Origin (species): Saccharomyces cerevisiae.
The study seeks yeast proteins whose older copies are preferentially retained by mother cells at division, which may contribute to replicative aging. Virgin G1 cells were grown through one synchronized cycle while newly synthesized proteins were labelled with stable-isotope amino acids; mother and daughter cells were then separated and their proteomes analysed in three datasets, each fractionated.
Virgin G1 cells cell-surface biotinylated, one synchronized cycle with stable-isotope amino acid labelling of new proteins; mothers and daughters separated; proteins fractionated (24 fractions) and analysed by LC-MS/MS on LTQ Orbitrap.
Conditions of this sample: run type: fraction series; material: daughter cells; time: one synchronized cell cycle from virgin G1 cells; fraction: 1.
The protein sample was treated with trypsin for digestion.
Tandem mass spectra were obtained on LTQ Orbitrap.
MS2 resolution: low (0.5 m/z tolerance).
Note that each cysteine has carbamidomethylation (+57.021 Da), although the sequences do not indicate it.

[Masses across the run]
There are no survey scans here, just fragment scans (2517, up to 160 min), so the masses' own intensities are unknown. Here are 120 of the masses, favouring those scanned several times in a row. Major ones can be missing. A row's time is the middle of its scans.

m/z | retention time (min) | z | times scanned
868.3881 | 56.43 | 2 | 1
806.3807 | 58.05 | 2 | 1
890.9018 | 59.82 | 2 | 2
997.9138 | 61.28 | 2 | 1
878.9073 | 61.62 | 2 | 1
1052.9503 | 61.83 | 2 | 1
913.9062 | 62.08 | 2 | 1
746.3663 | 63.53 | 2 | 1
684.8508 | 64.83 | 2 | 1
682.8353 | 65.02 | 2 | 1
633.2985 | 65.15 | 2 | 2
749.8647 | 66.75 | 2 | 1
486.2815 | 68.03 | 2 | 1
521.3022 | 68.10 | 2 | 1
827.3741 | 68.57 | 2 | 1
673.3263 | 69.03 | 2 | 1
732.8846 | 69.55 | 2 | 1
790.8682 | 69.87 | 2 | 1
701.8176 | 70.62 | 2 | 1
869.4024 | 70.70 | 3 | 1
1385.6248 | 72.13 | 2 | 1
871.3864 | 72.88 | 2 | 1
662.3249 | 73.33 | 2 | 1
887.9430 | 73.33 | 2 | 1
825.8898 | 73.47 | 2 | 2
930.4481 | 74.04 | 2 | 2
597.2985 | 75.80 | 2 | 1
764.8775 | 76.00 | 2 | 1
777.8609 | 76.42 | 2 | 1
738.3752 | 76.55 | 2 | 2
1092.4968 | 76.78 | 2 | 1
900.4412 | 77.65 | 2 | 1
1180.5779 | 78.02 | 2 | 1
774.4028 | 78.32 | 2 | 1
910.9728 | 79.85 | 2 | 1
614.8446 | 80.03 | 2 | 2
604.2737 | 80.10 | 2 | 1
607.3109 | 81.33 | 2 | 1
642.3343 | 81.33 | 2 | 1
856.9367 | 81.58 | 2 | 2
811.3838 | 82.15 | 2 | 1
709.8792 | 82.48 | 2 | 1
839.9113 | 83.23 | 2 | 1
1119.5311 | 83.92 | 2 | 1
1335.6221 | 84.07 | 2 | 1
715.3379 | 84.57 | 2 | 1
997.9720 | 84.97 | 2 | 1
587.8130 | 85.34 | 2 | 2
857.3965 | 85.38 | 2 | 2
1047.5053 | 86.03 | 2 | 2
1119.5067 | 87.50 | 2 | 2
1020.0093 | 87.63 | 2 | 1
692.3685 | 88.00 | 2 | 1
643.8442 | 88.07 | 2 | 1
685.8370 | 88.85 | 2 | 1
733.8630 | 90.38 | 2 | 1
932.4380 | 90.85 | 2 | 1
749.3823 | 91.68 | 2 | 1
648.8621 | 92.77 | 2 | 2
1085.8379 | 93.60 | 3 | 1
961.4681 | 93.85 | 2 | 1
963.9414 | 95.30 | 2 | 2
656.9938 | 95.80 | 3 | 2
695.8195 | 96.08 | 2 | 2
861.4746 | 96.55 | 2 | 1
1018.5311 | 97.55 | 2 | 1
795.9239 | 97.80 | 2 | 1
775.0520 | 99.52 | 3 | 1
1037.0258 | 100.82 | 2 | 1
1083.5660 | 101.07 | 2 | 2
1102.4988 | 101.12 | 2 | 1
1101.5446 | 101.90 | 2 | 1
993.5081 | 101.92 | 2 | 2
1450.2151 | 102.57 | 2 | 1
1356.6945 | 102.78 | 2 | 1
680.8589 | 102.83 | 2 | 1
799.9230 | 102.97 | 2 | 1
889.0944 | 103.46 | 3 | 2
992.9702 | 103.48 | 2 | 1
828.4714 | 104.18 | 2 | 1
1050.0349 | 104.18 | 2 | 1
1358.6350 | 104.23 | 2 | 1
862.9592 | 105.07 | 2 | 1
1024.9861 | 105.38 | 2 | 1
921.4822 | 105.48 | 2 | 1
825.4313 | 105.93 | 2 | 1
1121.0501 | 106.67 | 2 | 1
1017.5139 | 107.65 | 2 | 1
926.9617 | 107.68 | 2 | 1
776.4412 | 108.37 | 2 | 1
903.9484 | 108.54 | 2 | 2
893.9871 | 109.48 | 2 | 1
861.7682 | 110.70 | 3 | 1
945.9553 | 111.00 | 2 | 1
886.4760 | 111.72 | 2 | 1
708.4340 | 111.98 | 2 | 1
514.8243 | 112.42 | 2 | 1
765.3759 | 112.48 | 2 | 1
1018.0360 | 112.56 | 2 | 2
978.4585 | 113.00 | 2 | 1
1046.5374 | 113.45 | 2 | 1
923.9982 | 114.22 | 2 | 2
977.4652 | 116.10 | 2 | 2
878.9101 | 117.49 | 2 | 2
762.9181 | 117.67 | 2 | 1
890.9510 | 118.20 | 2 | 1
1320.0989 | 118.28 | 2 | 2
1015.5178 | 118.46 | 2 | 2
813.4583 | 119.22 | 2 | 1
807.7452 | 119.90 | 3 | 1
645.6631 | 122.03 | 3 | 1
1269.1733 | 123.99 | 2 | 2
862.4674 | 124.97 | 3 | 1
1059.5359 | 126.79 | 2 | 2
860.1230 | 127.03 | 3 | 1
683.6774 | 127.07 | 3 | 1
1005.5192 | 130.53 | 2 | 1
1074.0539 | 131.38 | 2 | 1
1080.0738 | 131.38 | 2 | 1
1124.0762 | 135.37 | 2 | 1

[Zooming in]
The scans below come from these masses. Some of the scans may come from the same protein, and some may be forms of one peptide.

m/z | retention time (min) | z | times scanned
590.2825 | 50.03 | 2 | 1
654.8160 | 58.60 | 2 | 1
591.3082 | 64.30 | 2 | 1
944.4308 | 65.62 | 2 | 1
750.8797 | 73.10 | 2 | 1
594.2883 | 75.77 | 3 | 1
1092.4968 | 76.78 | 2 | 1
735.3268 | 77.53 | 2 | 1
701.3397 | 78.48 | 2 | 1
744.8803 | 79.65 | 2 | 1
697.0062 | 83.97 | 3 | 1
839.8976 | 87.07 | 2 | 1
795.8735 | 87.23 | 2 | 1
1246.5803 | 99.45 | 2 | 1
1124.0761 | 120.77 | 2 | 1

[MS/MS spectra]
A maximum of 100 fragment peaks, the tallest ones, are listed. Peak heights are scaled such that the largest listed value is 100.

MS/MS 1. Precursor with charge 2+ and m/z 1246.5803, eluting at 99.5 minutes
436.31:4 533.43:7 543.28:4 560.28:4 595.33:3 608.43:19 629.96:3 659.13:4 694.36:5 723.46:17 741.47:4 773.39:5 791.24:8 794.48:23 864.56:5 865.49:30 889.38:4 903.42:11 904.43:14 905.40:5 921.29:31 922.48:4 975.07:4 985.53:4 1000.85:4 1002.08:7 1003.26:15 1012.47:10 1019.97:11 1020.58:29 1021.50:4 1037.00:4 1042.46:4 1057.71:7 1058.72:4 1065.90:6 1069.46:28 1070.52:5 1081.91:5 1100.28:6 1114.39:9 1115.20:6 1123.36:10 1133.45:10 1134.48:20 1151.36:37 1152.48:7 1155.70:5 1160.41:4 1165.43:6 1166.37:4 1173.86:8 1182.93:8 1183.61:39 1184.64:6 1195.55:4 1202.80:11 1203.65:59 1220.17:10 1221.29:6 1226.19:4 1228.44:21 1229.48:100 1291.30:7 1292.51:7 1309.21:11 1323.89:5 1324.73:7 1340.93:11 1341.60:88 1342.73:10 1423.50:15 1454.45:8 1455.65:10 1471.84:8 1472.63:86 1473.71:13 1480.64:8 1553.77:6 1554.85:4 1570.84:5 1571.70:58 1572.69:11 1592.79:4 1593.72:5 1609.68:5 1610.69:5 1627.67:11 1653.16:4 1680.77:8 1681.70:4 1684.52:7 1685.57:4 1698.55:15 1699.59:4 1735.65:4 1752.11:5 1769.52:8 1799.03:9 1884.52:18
Best match: VFDCGDNIVMSANGFAADGDALVK[Label:13C(6)]
Certainty: almost certain
Could also be: nothing close
Source protein: Proteasome subunit beta type-6 (PRE7, P23724)
Peaks accounted for: y4 = 436.31; y6 = 608.43; b6 = 694.36; y7 = 723.46; b7-NH3 = 791.24; y8 = 794.48; y9 = 865.49; b8-H2O = 903.42; b8-NH3 = 904.43; b8-NH3 isotope = 905.40; b8 = 921.29; b8 isotope = 922.48; b9-NH3 = 1003.26; y10 = 1012.47; b9 = 1020.58; b9 isotope = 1021.50; y21++ = 1065.90; y11 = 1069.46; y11 isotope = 1070.52; y22-H2O++ = 1114.39; a10 or y22++ = 1123.36; b10-H2O = 1133.45; b10-NH3 = 1134.48; b10 = 1151.36; b10 isotope = 1152.48; y12-H2O = 1165.43; y12-H2O isotope = 1166.37; y12 = 1183.61; y12 isotope = 1184.64; y14 = 1341.60; y14 isotope = 1342.73; b13 = 1423.50; y15-NH3 = 1455.65; y15 = 1472.63; y15 isotope = 1473.71; b14 = 1480.64; y16-H2O = 1553.77; y16-H2O isotope = 1554.85; y16 = 1571.70; y16 isotope = 1572.69; b15-H2O = 1609.68; b15 = 1627.67; b16-H2O = 1680.77; b16 = 1698.55; b16 isotope = 1699.59; b17 = 1769.52; y18 = 1799.03; b18 = 1884.52

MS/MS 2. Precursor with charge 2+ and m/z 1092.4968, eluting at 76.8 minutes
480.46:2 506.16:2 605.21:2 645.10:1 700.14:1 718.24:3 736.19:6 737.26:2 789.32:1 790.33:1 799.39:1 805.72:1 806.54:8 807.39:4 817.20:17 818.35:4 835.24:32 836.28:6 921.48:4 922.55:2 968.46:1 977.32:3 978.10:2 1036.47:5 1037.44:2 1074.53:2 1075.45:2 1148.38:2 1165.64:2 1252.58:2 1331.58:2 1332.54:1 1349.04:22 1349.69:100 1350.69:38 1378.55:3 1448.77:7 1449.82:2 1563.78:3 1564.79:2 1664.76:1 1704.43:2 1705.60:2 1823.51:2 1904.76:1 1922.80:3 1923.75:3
Best match: MVCETDVPSEDDPTQLVSR[Label:13C(6)]
Certainty: almost certain
Could also be: nothing close
Source protein: DNA-directed RNA polymerase II subunit RPB1 (RPO21, P04050)
Peaks accounted for: b6-H2O = 718.24; b6 = 736.19; b6 isotope = 737.26; y7 = 806.54; b7-H2O = 817.20; b7 = 835.24; b7 isotope = 836.28; y8 = 921.48; y8 isotope = 922.55; y17++ = 977.32; y9 = 1036.47; y9 isotope = 1037.44; y12-H2O = 1331.58; y12-H2O isotope = 1332.54; y12 = 1349.69; y12 isotope = 1350.69; b12 = 1378.55; y13 = 1448.77; y13 isotope = 1449.82; y14 = 1563.78; y14 isotope = 1564.79

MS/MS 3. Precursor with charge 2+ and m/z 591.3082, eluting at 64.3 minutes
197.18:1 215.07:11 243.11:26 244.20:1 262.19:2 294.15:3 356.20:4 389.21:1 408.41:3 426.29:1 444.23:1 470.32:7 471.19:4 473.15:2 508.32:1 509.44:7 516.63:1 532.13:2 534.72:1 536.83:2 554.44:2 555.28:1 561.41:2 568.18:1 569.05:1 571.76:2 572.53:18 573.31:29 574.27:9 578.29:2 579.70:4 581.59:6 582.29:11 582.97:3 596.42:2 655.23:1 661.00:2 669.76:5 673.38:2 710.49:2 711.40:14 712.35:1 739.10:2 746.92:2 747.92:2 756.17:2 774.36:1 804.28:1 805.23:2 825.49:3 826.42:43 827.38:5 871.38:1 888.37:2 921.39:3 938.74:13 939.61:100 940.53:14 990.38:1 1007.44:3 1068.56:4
Best match: IEIDDSTNLR[Label:13C(6)]
Certainty: almost certain
Could also be: nothing close
Source protein: Putative glucokinase-2 (EMI2, Q04409)
Peaks accounted for: a2 = 215.07; b2 = 243.11; y2 = 294.15; b3 = 356.20; y3 = 408.41; y8++ = 470.32; y4 = 509.44; precursor-H2O++ = 582.29; y6 = 711.40; y6 isotope = 712.35; y7 = 826.42; y7 isotope = 827.38; y8-H2O = 921.39; y8 = 939.61; y8 isotope = 940.53; y9 = 1068.56

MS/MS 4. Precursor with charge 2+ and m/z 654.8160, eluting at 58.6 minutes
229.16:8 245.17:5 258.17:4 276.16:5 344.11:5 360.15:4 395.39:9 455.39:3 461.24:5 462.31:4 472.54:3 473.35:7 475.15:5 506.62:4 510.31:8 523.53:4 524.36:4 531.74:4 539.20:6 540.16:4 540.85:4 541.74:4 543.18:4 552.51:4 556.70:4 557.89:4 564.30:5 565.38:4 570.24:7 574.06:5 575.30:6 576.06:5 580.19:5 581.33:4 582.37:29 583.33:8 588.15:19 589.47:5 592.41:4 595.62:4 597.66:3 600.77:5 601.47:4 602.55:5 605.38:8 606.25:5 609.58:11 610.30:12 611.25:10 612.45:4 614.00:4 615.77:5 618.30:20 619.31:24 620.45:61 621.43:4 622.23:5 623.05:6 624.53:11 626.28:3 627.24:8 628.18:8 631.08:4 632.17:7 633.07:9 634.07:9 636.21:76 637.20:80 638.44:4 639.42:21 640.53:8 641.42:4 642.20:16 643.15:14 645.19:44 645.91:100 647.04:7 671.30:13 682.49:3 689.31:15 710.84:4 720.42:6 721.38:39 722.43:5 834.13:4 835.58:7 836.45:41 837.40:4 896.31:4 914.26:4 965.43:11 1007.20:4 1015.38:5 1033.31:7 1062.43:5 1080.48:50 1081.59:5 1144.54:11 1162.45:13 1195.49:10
Best match: IDDEDTPQLEK[Label:13C(6)]
Certainty: almost certain
Could also be: nothing close
Source protein: DNA polymerase delta catalytic subunit (POL3, P15436)
Peaks accounted for: b2 = 229.16; b3 = 344.11; y3 = 395.39; b5-H2O = 570.24; b5 = 588.15; y5 = 620.45; y5 isotope = 621.43; precursor-H2O++ = 645.91; b6-H2O = 671.30; b6 = 689.31; y6 = 721.38; y6 isotope = 722.43; y7 = 836.45; y7 isotope = 837.40; b8-H2O = 896.31; b8 = 914.26; y8 = 965.43; y9-H2O = 1062.43; y9 = 1080.48; y9 isotope = 1081.59; y10 = 1195.49

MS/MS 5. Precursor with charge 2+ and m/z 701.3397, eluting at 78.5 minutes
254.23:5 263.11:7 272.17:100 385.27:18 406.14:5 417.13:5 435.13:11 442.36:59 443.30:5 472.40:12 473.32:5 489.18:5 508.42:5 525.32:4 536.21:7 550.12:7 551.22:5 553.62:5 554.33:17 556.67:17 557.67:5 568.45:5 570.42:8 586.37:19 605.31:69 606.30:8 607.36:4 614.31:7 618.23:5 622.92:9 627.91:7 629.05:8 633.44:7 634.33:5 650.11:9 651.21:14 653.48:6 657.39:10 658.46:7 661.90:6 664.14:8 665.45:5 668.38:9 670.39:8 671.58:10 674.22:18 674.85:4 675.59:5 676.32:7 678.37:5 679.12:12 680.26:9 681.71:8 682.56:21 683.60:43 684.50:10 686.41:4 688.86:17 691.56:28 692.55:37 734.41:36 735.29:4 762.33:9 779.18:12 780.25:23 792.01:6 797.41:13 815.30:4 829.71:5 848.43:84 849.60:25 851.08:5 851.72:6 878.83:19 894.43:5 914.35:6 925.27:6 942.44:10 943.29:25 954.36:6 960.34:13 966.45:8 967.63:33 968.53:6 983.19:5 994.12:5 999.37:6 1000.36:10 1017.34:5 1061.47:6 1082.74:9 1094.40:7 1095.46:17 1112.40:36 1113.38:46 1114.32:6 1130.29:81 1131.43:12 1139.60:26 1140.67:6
Best match: not identified

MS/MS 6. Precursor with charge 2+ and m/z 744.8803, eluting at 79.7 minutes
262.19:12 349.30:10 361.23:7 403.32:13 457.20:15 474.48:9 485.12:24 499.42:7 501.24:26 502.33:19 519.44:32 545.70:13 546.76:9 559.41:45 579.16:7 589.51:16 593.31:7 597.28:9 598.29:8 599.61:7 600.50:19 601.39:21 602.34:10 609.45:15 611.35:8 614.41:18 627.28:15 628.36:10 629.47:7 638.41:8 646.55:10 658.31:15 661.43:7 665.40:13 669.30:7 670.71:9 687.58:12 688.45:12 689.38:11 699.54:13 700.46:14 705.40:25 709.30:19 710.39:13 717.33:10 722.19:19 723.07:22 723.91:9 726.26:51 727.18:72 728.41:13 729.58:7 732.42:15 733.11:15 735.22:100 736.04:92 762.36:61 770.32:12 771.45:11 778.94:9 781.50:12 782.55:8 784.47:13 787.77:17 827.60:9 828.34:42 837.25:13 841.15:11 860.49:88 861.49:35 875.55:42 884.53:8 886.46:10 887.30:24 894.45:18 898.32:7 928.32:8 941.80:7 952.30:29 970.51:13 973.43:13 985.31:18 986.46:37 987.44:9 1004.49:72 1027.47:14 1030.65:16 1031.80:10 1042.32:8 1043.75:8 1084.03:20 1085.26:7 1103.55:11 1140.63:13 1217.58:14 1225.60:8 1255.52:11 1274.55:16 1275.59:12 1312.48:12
Best match: DGVNVEIGSVGIDSK
Certainty: almost certain
Could also be: nothing close
Source protein: Nuclear protein localization protein 4 (NPL4, P33755)
Peaks accounted for: y3 = 349.30; a5 = 457.20; b5 = 485.12; y5-H2O = 501.24; y5 = 519.44; b6-NH3 = 597.28; y12++ = 609.45; b6 = 614.41; y14++ = 687.58; y7 = 705.40; b7-H2O = 709.30; b7 = 727.18; y8 = 762.36; b8 = 784.47; y9 = 875.55; b10 = 970.51; y10 = 1004.49; b11 = 1027.47; y11 = 1103.55; b12 = 1140.63; y12 = 1217.58; b13 = 1255.52

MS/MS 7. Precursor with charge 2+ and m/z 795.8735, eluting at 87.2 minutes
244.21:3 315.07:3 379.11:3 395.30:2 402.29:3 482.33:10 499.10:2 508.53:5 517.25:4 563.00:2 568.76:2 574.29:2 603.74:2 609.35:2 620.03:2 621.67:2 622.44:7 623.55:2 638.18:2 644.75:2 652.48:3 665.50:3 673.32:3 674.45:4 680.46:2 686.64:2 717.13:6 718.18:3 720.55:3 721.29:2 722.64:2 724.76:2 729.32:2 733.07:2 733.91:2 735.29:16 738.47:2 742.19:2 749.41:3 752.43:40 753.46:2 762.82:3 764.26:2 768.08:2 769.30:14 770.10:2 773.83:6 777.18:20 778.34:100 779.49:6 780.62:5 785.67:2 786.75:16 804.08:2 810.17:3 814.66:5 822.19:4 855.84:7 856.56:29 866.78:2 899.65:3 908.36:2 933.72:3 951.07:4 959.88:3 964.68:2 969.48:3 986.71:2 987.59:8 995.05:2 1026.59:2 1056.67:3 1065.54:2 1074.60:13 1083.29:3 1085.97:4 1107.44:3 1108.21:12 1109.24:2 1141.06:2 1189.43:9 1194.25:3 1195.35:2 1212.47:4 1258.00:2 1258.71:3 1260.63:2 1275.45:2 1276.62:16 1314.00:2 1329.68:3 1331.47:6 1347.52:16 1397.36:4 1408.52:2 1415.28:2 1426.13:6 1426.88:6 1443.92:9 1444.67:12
Best match: DQASDSMSFNELIK[Label:13C(6)]
Certainty: almost certain
Could also be: nothing close
Source protein: DNA replication licensing factor MCM4 (MCM4, P30665)
Peaks accounted for: b2 = 244.21; b3 = 315.07; b4 = 402.29; b5 = 517.25; y5 = 622.44; y5 isotope = 623.55; y12++ = 674.45; b7 = 735.29; y13++ = 738.47; y6-NH3 = 752.43; y6-NH3 isotope = 753.46; y6 = 769.30; precursor-H2O++ = 786.75; b8 = 822.19; y7 = 856.56; y8 = 987.59; y9-H2O = 1056.67; y9 = 1074.60; b10 = 1083.29; y10 = 1189.43; b11 = 1212.47; y11-H2O = 1258.71; y11 = 1276.62; y12-H2O = 1329.68; y12 = 1347.52

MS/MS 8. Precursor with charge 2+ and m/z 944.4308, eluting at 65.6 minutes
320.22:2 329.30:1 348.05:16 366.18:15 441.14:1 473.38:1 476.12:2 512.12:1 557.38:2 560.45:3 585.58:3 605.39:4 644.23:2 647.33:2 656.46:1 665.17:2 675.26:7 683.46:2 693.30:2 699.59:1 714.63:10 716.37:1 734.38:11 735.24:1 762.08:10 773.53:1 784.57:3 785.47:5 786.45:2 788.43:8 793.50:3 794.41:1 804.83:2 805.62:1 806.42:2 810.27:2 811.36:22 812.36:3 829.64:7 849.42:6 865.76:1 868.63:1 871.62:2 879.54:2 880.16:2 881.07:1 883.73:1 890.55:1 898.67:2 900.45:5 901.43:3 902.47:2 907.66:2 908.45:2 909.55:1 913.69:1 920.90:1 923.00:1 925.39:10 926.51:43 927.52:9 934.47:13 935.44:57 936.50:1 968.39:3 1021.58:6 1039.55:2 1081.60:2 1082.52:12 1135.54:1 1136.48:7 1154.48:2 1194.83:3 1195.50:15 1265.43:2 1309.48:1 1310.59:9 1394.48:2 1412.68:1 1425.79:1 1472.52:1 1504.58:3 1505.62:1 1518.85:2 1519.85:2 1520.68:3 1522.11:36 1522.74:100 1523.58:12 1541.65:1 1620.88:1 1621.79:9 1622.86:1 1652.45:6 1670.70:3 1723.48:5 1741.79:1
Best match: EHVPDDINLDEEEEAK[Label:13C(6)]
Certainty: almost certain
Could also be: nothing close
Source protein: Mitochondrial distribution and morphology protein 38 (MDM38, Q08179)
Peaks accounted for: b3-H2O = 348.05; b3 = 366.18; b6-H2O = 675.26; b6 = 693.30; y13++ = 762.08; b7-H2O = 788.43; y14++ = 811.36; y15++ = 880.16; precursor-H2O++ = 935.44; y8 = 968.39; y9 = 1082.52; y10 = 1195.50; y11 = 1310.59; y13 = 1522.74; y13 isotope = 1523.58; y14 = 1621.79; y14 isotope = 1622.86

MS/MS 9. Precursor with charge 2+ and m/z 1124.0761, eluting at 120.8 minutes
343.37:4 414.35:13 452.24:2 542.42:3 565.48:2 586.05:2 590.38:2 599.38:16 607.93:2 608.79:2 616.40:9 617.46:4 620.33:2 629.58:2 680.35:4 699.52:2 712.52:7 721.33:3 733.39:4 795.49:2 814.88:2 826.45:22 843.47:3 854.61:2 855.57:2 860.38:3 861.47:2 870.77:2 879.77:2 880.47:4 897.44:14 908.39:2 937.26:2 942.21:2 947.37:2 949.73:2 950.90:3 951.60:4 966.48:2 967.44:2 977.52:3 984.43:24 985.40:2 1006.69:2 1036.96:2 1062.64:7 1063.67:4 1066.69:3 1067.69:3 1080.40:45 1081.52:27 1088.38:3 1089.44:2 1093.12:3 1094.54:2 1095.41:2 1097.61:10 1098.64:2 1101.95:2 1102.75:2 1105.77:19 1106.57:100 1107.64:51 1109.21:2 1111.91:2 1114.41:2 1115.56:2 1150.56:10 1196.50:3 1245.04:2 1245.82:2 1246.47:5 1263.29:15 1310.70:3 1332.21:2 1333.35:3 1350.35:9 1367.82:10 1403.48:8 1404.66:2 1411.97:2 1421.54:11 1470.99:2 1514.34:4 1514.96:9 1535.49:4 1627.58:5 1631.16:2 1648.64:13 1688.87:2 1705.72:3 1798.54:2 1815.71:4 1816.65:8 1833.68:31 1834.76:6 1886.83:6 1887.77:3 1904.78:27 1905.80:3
Best match: DFDEIIFGNVLSANLGQAPAR
Certainty: almost certain
Could also be: nothing close
Source protein: Acetyl-CoA acetyltransferase (ERG10, P41338)
Peaks accounted for: y3 = 343.37; y4 = 414.35; y5 = 542.42; y6 = 599.38; b5 = 620.33; y7 = 712.52; b6 = 733.39; y8 = 826.45; y9 = 897.44; b8 = 937.26; y10 = 984.43; y10 isotope = 985.40; y20++ = 1066.69; y11 = 1097.61; y11 isotope = 1098.64; b10 = 1150.56; b11-NH3 = 1246.47; y13 = 1310.70; b12 = 1350.35; y14 = 1367.82; b13 = 1421.54; y15 = 1514.96; b15 = 1648.64; b16-NH3 = 1688.87; b16 = 1705.72; b17 = 1833.68; b17 isotope = 1834.76; b18-H2O = 1886.83; b18 = 1904.78; b18 isotope = 1905.80

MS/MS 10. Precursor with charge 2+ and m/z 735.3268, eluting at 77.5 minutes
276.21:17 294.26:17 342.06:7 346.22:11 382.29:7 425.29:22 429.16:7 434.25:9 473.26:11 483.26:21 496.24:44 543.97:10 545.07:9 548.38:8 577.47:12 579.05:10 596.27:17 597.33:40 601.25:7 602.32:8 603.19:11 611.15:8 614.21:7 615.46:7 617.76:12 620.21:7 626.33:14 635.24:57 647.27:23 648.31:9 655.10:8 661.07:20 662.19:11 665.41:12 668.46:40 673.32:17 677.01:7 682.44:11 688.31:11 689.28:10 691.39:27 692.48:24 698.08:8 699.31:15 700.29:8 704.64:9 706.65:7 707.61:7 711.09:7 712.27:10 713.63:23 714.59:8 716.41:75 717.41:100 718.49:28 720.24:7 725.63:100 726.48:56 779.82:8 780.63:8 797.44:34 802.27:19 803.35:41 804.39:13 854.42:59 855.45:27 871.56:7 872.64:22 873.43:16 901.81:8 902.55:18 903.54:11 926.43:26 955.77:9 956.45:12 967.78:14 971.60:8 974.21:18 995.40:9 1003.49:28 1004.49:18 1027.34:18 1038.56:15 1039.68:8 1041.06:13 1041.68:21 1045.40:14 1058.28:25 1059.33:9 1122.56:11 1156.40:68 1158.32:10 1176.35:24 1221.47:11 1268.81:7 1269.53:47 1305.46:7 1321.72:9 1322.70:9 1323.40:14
Best match: AEIDDEEATAMFK
Certainty: almost certain
Could also be: nothing close
Source protein: Ino eighty subunit 1 (IES1, P43579)
Peaks accounted for: y2-H2O = 276.21; y2 = 294.26; y3 = 425.29; b4 = 429.16; y4 = 496.24; y5 = 597.33; y11++ = 635.24; y6 = 668.46; b6 = 673.32; y7 = 797.44; b7 = 802.27; y8 = 926.43; b9-H2O = 956.45; b10-H2O = 1027.34; b10 = 1045.40; y10 = 1156.40; y11 = 1269.53; b12-H2O = 1305.46

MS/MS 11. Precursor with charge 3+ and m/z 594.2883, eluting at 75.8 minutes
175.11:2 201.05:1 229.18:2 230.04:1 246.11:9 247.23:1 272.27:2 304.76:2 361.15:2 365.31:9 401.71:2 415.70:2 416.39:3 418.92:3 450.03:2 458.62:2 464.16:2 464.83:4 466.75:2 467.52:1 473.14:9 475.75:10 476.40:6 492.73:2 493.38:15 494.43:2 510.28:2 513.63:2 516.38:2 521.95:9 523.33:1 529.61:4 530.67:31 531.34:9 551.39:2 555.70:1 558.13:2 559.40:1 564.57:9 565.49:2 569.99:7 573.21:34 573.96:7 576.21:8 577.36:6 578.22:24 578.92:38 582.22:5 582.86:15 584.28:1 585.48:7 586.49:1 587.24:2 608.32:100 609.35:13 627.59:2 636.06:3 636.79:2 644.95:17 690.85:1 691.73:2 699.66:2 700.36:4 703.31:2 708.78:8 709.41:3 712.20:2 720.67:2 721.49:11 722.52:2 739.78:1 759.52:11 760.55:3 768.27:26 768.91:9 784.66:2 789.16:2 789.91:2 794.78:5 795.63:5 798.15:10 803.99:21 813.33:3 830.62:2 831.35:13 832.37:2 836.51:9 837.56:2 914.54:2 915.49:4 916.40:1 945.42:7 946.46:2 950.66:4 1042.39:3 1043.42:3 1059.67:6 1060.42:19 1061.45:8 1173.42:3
Best match: NM[Oxidation]NKPCALDLKM[Oxidation]GTR
Certainty: more likely than not
Could also be: NMNKP[Oxidation]CALDLKM[Oxidation]GTR, less likely
Same sequence; the site is what is uncertain.
Source protein: Inositol hexakisphosphate kinase 1 (KCS1, Q12494)
Peaks accounted for, taking the likeliest candidate: y7++ = 418.92; b8++ = 473.14; y8++ = 475.75; b9-H2O++ = 521.95; b9++ = 530.67; b10-H2O++ = 578.22; b10++ = 587.24; y5 = 608.32; y5 isotope = 609.35; y6 = 721.49; y6 isotope = 722.52; b14++ = 803.99; y7 = 836.51; y7 isotope = 837.56; b8 = 945.42; b8 isotope = 946.46; b9 = 1060.42; b9 isotope = 1061.45; b10 = 1173.42

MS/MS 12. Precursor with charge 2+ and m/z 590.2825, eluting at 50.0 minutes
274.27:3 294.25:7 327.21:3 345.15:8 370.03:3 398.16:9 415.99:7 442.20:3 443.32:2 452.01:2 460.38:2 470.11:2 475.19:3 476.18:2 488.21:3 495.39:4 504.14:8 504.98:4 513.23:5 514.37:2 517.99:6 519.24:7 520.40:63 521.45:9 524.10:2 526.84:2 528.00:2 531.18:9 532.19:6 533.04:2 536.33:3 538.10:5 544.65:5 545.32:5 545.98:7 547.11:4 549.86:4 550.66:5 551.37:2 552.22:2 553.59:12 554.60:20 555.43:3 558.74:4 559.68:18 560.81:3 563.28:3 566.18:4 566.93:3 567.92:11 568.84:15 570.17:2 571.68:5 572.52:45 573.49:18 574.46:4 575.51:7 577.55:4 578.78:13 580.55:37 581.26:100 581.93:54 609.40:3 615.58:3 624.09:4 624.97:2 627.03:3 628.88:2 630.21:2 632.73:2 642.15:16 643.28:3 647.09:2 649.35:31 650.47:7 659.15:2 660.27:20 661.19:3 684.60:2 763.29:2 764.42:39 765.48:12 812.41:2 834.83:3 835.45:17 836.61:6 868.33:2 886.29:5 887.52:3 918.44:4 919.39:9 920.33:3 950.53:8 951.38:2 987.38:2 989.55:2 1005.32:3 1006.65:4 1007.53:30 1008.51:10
Best match: ATGDADEPELR[Label:13C(6)]
Certainty: almost certain
Could also be: nothing close
Source protein: DNA-directed RNA polymerase II subunit RPB1 (RPO21, P04050)
Peaks accounted for: y2 = 294.25; b4-H2O = 327.21; b4 = 345.15; b5-H2O = 398.16; b6-H2O = 513.23; b6-H2O isotope = 514.37; y4 = 520.40; y4 isotope = 521.45; b6 = 531.18; precursor-H2O++ = 581.26; y5 = 649.35; y5 isotope = 650.47; b7 = 660.27; b7 isotope = 661.19; y6 = 764.42; y6 isotope = 765.48; y7 = 835.45; y7 isotope = 836.61; b9-H2O = 868.33; b9 = 886.29; y8 = 950.53; y8 isotope = 951.38; y9 = 1007.53; y9 isotope = 1008.51

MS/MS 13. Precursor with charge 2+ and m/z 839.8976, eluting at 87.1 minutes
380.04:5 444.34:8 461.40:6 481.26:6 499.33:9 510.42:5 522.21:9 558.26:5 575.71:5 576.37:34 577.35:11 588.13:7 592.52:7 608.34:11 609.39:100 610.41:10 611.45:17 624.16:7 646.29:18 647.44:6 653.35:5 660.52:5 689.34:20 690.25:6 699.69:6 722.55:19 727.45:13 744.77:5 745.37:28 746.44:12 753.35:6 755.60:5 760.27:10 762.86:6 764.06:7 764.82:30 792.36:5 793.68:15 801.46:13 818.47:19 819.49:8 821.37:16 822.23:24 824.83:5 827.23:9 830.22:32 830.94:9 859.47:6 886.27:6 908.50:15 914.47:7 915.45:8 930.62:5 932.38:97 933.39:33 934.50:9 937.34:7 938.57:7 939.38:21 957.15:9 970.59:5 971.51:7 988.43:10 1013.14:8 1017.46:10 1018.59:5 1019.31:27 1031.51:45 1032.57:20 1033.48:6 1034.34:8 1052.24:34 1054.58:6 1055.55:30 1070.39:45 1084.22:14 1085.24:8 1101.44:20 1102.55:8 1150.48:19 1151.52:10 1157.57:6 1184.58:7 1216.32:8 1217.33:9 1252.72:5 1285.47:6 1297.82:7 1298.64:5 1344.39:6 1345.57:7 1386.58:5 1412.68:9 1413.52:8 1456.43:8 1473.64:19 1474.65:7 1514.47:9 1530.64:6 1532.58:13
Best match: EYDSEFDAISQQLK[Label:13C(6)]
Certainty: almost certain
Could also be: nothing close
Source protein: Uncharacterized glycosyl hydrolase YBR056W (YBR056W, P38081)
Peaks accounted for: a3 = 380.04; y4 = 522.21; y5 = 609.39; y5 isotope = 610.41; b5 = 624.16; y6 = 722.55; b6-H2O = 753.35; precursor-H2O++ = 830.94; b7 = 886.27; y8 = 908.50; b8-H2O = 939.38; y9 = 1055.55; b9 = 1070.39; b10 = 1157.57; y10 = 1184.58; b11 = 1285.47; y12 = 1386.58; b12 = 1413.52

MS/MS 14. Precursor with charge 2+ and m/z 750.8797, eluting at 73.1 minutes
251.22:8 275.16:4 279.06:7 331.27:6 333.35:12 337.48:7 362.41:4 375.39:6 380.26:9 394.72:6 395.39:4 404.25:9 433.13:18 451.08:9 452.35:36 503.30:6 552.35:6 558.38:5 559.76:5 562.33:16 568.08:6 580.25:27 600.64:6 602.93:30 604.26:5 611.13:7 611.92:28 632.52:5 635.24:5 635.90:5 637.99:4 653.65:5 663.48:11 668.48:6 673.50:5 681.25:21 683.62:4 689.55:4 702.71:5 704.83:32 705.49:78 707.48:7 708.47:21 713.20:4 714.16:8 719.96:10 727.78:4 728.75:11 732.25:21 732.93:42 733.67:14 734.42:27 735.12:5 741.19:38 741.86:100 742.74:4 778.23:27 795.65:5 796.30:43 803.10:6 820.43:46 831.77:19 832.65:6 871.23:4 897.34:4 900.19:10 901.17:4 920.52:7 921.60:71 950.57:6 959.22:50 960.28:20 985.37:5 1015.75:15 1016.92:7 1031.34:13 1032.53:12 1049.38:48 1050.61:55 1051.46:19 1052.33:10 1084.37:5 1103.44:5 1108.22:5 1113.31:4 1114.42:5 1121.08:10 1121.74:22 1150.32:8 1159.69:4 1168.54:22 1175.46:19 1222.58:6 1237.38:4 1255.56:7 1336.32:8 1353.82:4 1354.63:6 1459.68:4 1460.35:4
Best match: DYTAETDPGVLSVK[Label:13C(6)]
Certainty: almost certain
Could also be: nothing close
Source protein: Transaldolase NQM1 (NQM1, P53228)
Peaks accounted for: a2 = 251.22; b2 = 279.06; b3 = 380.26; b4-H2O = 433.13; b4 = 451.08; y4 = 452.35; b5-H2O = 562.33; b5 = 580.25; y12-H2O++ = 602.93; y12++ = 611.92; b6 = 681.25; y7 = 705.49; precursor-H2O++ = 741.86; b7-H2O = 778.23; b7 = 796.30; y8 = 820.43; y9 = 921.60; b10 = 1049.38; y10 = 1050.61; y10 isotope = 1051.46; y11 = 1121.74

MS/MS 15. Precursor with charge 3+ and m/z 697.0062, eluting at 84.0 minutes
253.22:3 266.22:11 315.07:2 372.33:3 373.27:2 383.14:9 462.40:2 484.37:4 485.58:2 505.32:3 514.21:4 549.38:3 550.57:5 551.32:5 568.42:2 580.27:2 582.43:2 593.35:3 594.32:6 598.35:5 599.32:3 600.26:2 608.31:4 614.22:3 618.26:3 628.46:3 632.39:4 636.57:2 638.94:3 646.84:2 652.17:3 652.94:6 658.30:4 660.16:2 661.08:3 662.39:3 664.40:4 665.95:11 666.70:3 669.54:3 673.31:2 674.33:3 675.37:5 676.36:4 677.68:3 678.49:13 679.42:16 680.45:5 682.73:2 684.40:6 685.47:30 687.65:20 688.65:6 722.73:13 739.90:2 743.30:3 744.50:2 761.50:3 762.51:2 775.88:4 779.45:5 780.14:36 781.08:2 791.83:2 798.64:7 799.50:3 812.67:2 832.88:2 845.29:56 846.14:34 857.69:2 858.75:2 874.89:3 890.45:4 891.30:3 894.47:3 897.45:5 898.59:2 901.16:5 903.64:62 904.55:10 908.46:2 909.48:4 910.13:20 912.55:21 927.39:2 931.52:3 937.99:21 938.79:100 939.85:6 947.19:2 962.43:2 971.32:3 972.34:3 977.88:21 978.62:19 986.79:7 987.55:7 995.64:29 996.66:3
Best match: VNGEMDIDDIEDDK[Label:13C(6)]LDLK[Label:13C(6)]
Certainty: almost certain
Could also be: nothing close
Source protein: Nuclear cap-binding protein complex subunit 1 (STO1, P34160)
Peaks accounted for: y2 = 266.22; b4-NH3 = 383.14; y5 = 628.46; y11++ = 665.95; y13++ = 780.14; y14++ = 845.29; b16-H2O++ = 903.64; y15++ = 910.13; b16++ = 912.55; y16++ = 938.79; y8 = 987.55; y17++ = 995.64

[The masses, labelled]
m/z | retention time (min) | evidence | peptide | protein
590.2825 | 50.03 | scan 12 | ATGDADEPELR[Label:13C(6)] | RPO21
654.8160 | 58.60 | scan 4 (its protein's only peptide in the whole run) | IDDEDTPQLEK[Label:13C(6)] | POL3 (rests on one peptide)
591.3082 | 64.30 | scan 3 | IEIDDSTNLR[Label:13C(6)] | EMI2
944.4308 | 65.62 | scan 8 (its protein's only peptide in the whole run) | EHVPDDINLDEEEEAK[Label:13C(6)] | MDM38 (rests on one peptide)
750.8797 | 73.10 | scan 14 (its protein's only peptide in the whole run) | DYTAETDPGVLSVK[Label:13C(6)] | NQM1 (rests on one peptide)
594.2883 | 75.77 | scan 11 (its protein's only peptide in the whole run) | NM[Oxidation]NKPCALDLKM[Oxidation]GTR (site uncertain) | KCS1 (rests on one peptide)
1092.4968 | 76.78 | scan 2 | MVCETDVPSEDDPTQLVSR[Label:13C(6)] | RPO21
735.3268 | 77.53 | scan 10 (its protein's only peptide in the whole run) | AEIDDEEATAMFK | IES1 (rests on one peptide)
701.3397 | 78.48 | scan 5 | no label | -
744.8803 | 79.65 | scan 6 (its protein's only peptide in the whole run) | DGVNVEIGSVGIDSK | NPL4 (rests on one peptide)
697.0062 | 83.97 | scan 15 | VNGEMDIDDIEDDK[Label:13C(6)]LDLK[Label:13C(6)] | STO1
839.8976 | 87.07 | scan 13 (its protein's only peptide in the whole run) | EYDSEFDAISQQLK[Label:13C(6)] | YBR056W (rests on one peptide)
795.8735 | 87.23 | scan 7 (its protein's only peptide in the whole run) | DQASDSMSFNELIK[Label:13C(6)] | MCM4 (rests on one peptide)
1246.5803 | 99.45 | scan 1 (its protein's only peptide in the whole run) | VFDCGDNIVMSANGFAADGDALVK[Label:13C(6)] | PRE7 (rests on one peptide)
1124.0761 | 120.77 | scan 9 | DFDEIIFGNVLSANLGQAPAR | ERG10

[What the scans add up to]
- Scans 2 and 12: 2 peptides of DNA-directed RNA polymerase II subunit RPB1 (RPO21, P04050). These scans cover residues 146-164 and 190-200 of its 1733 residues.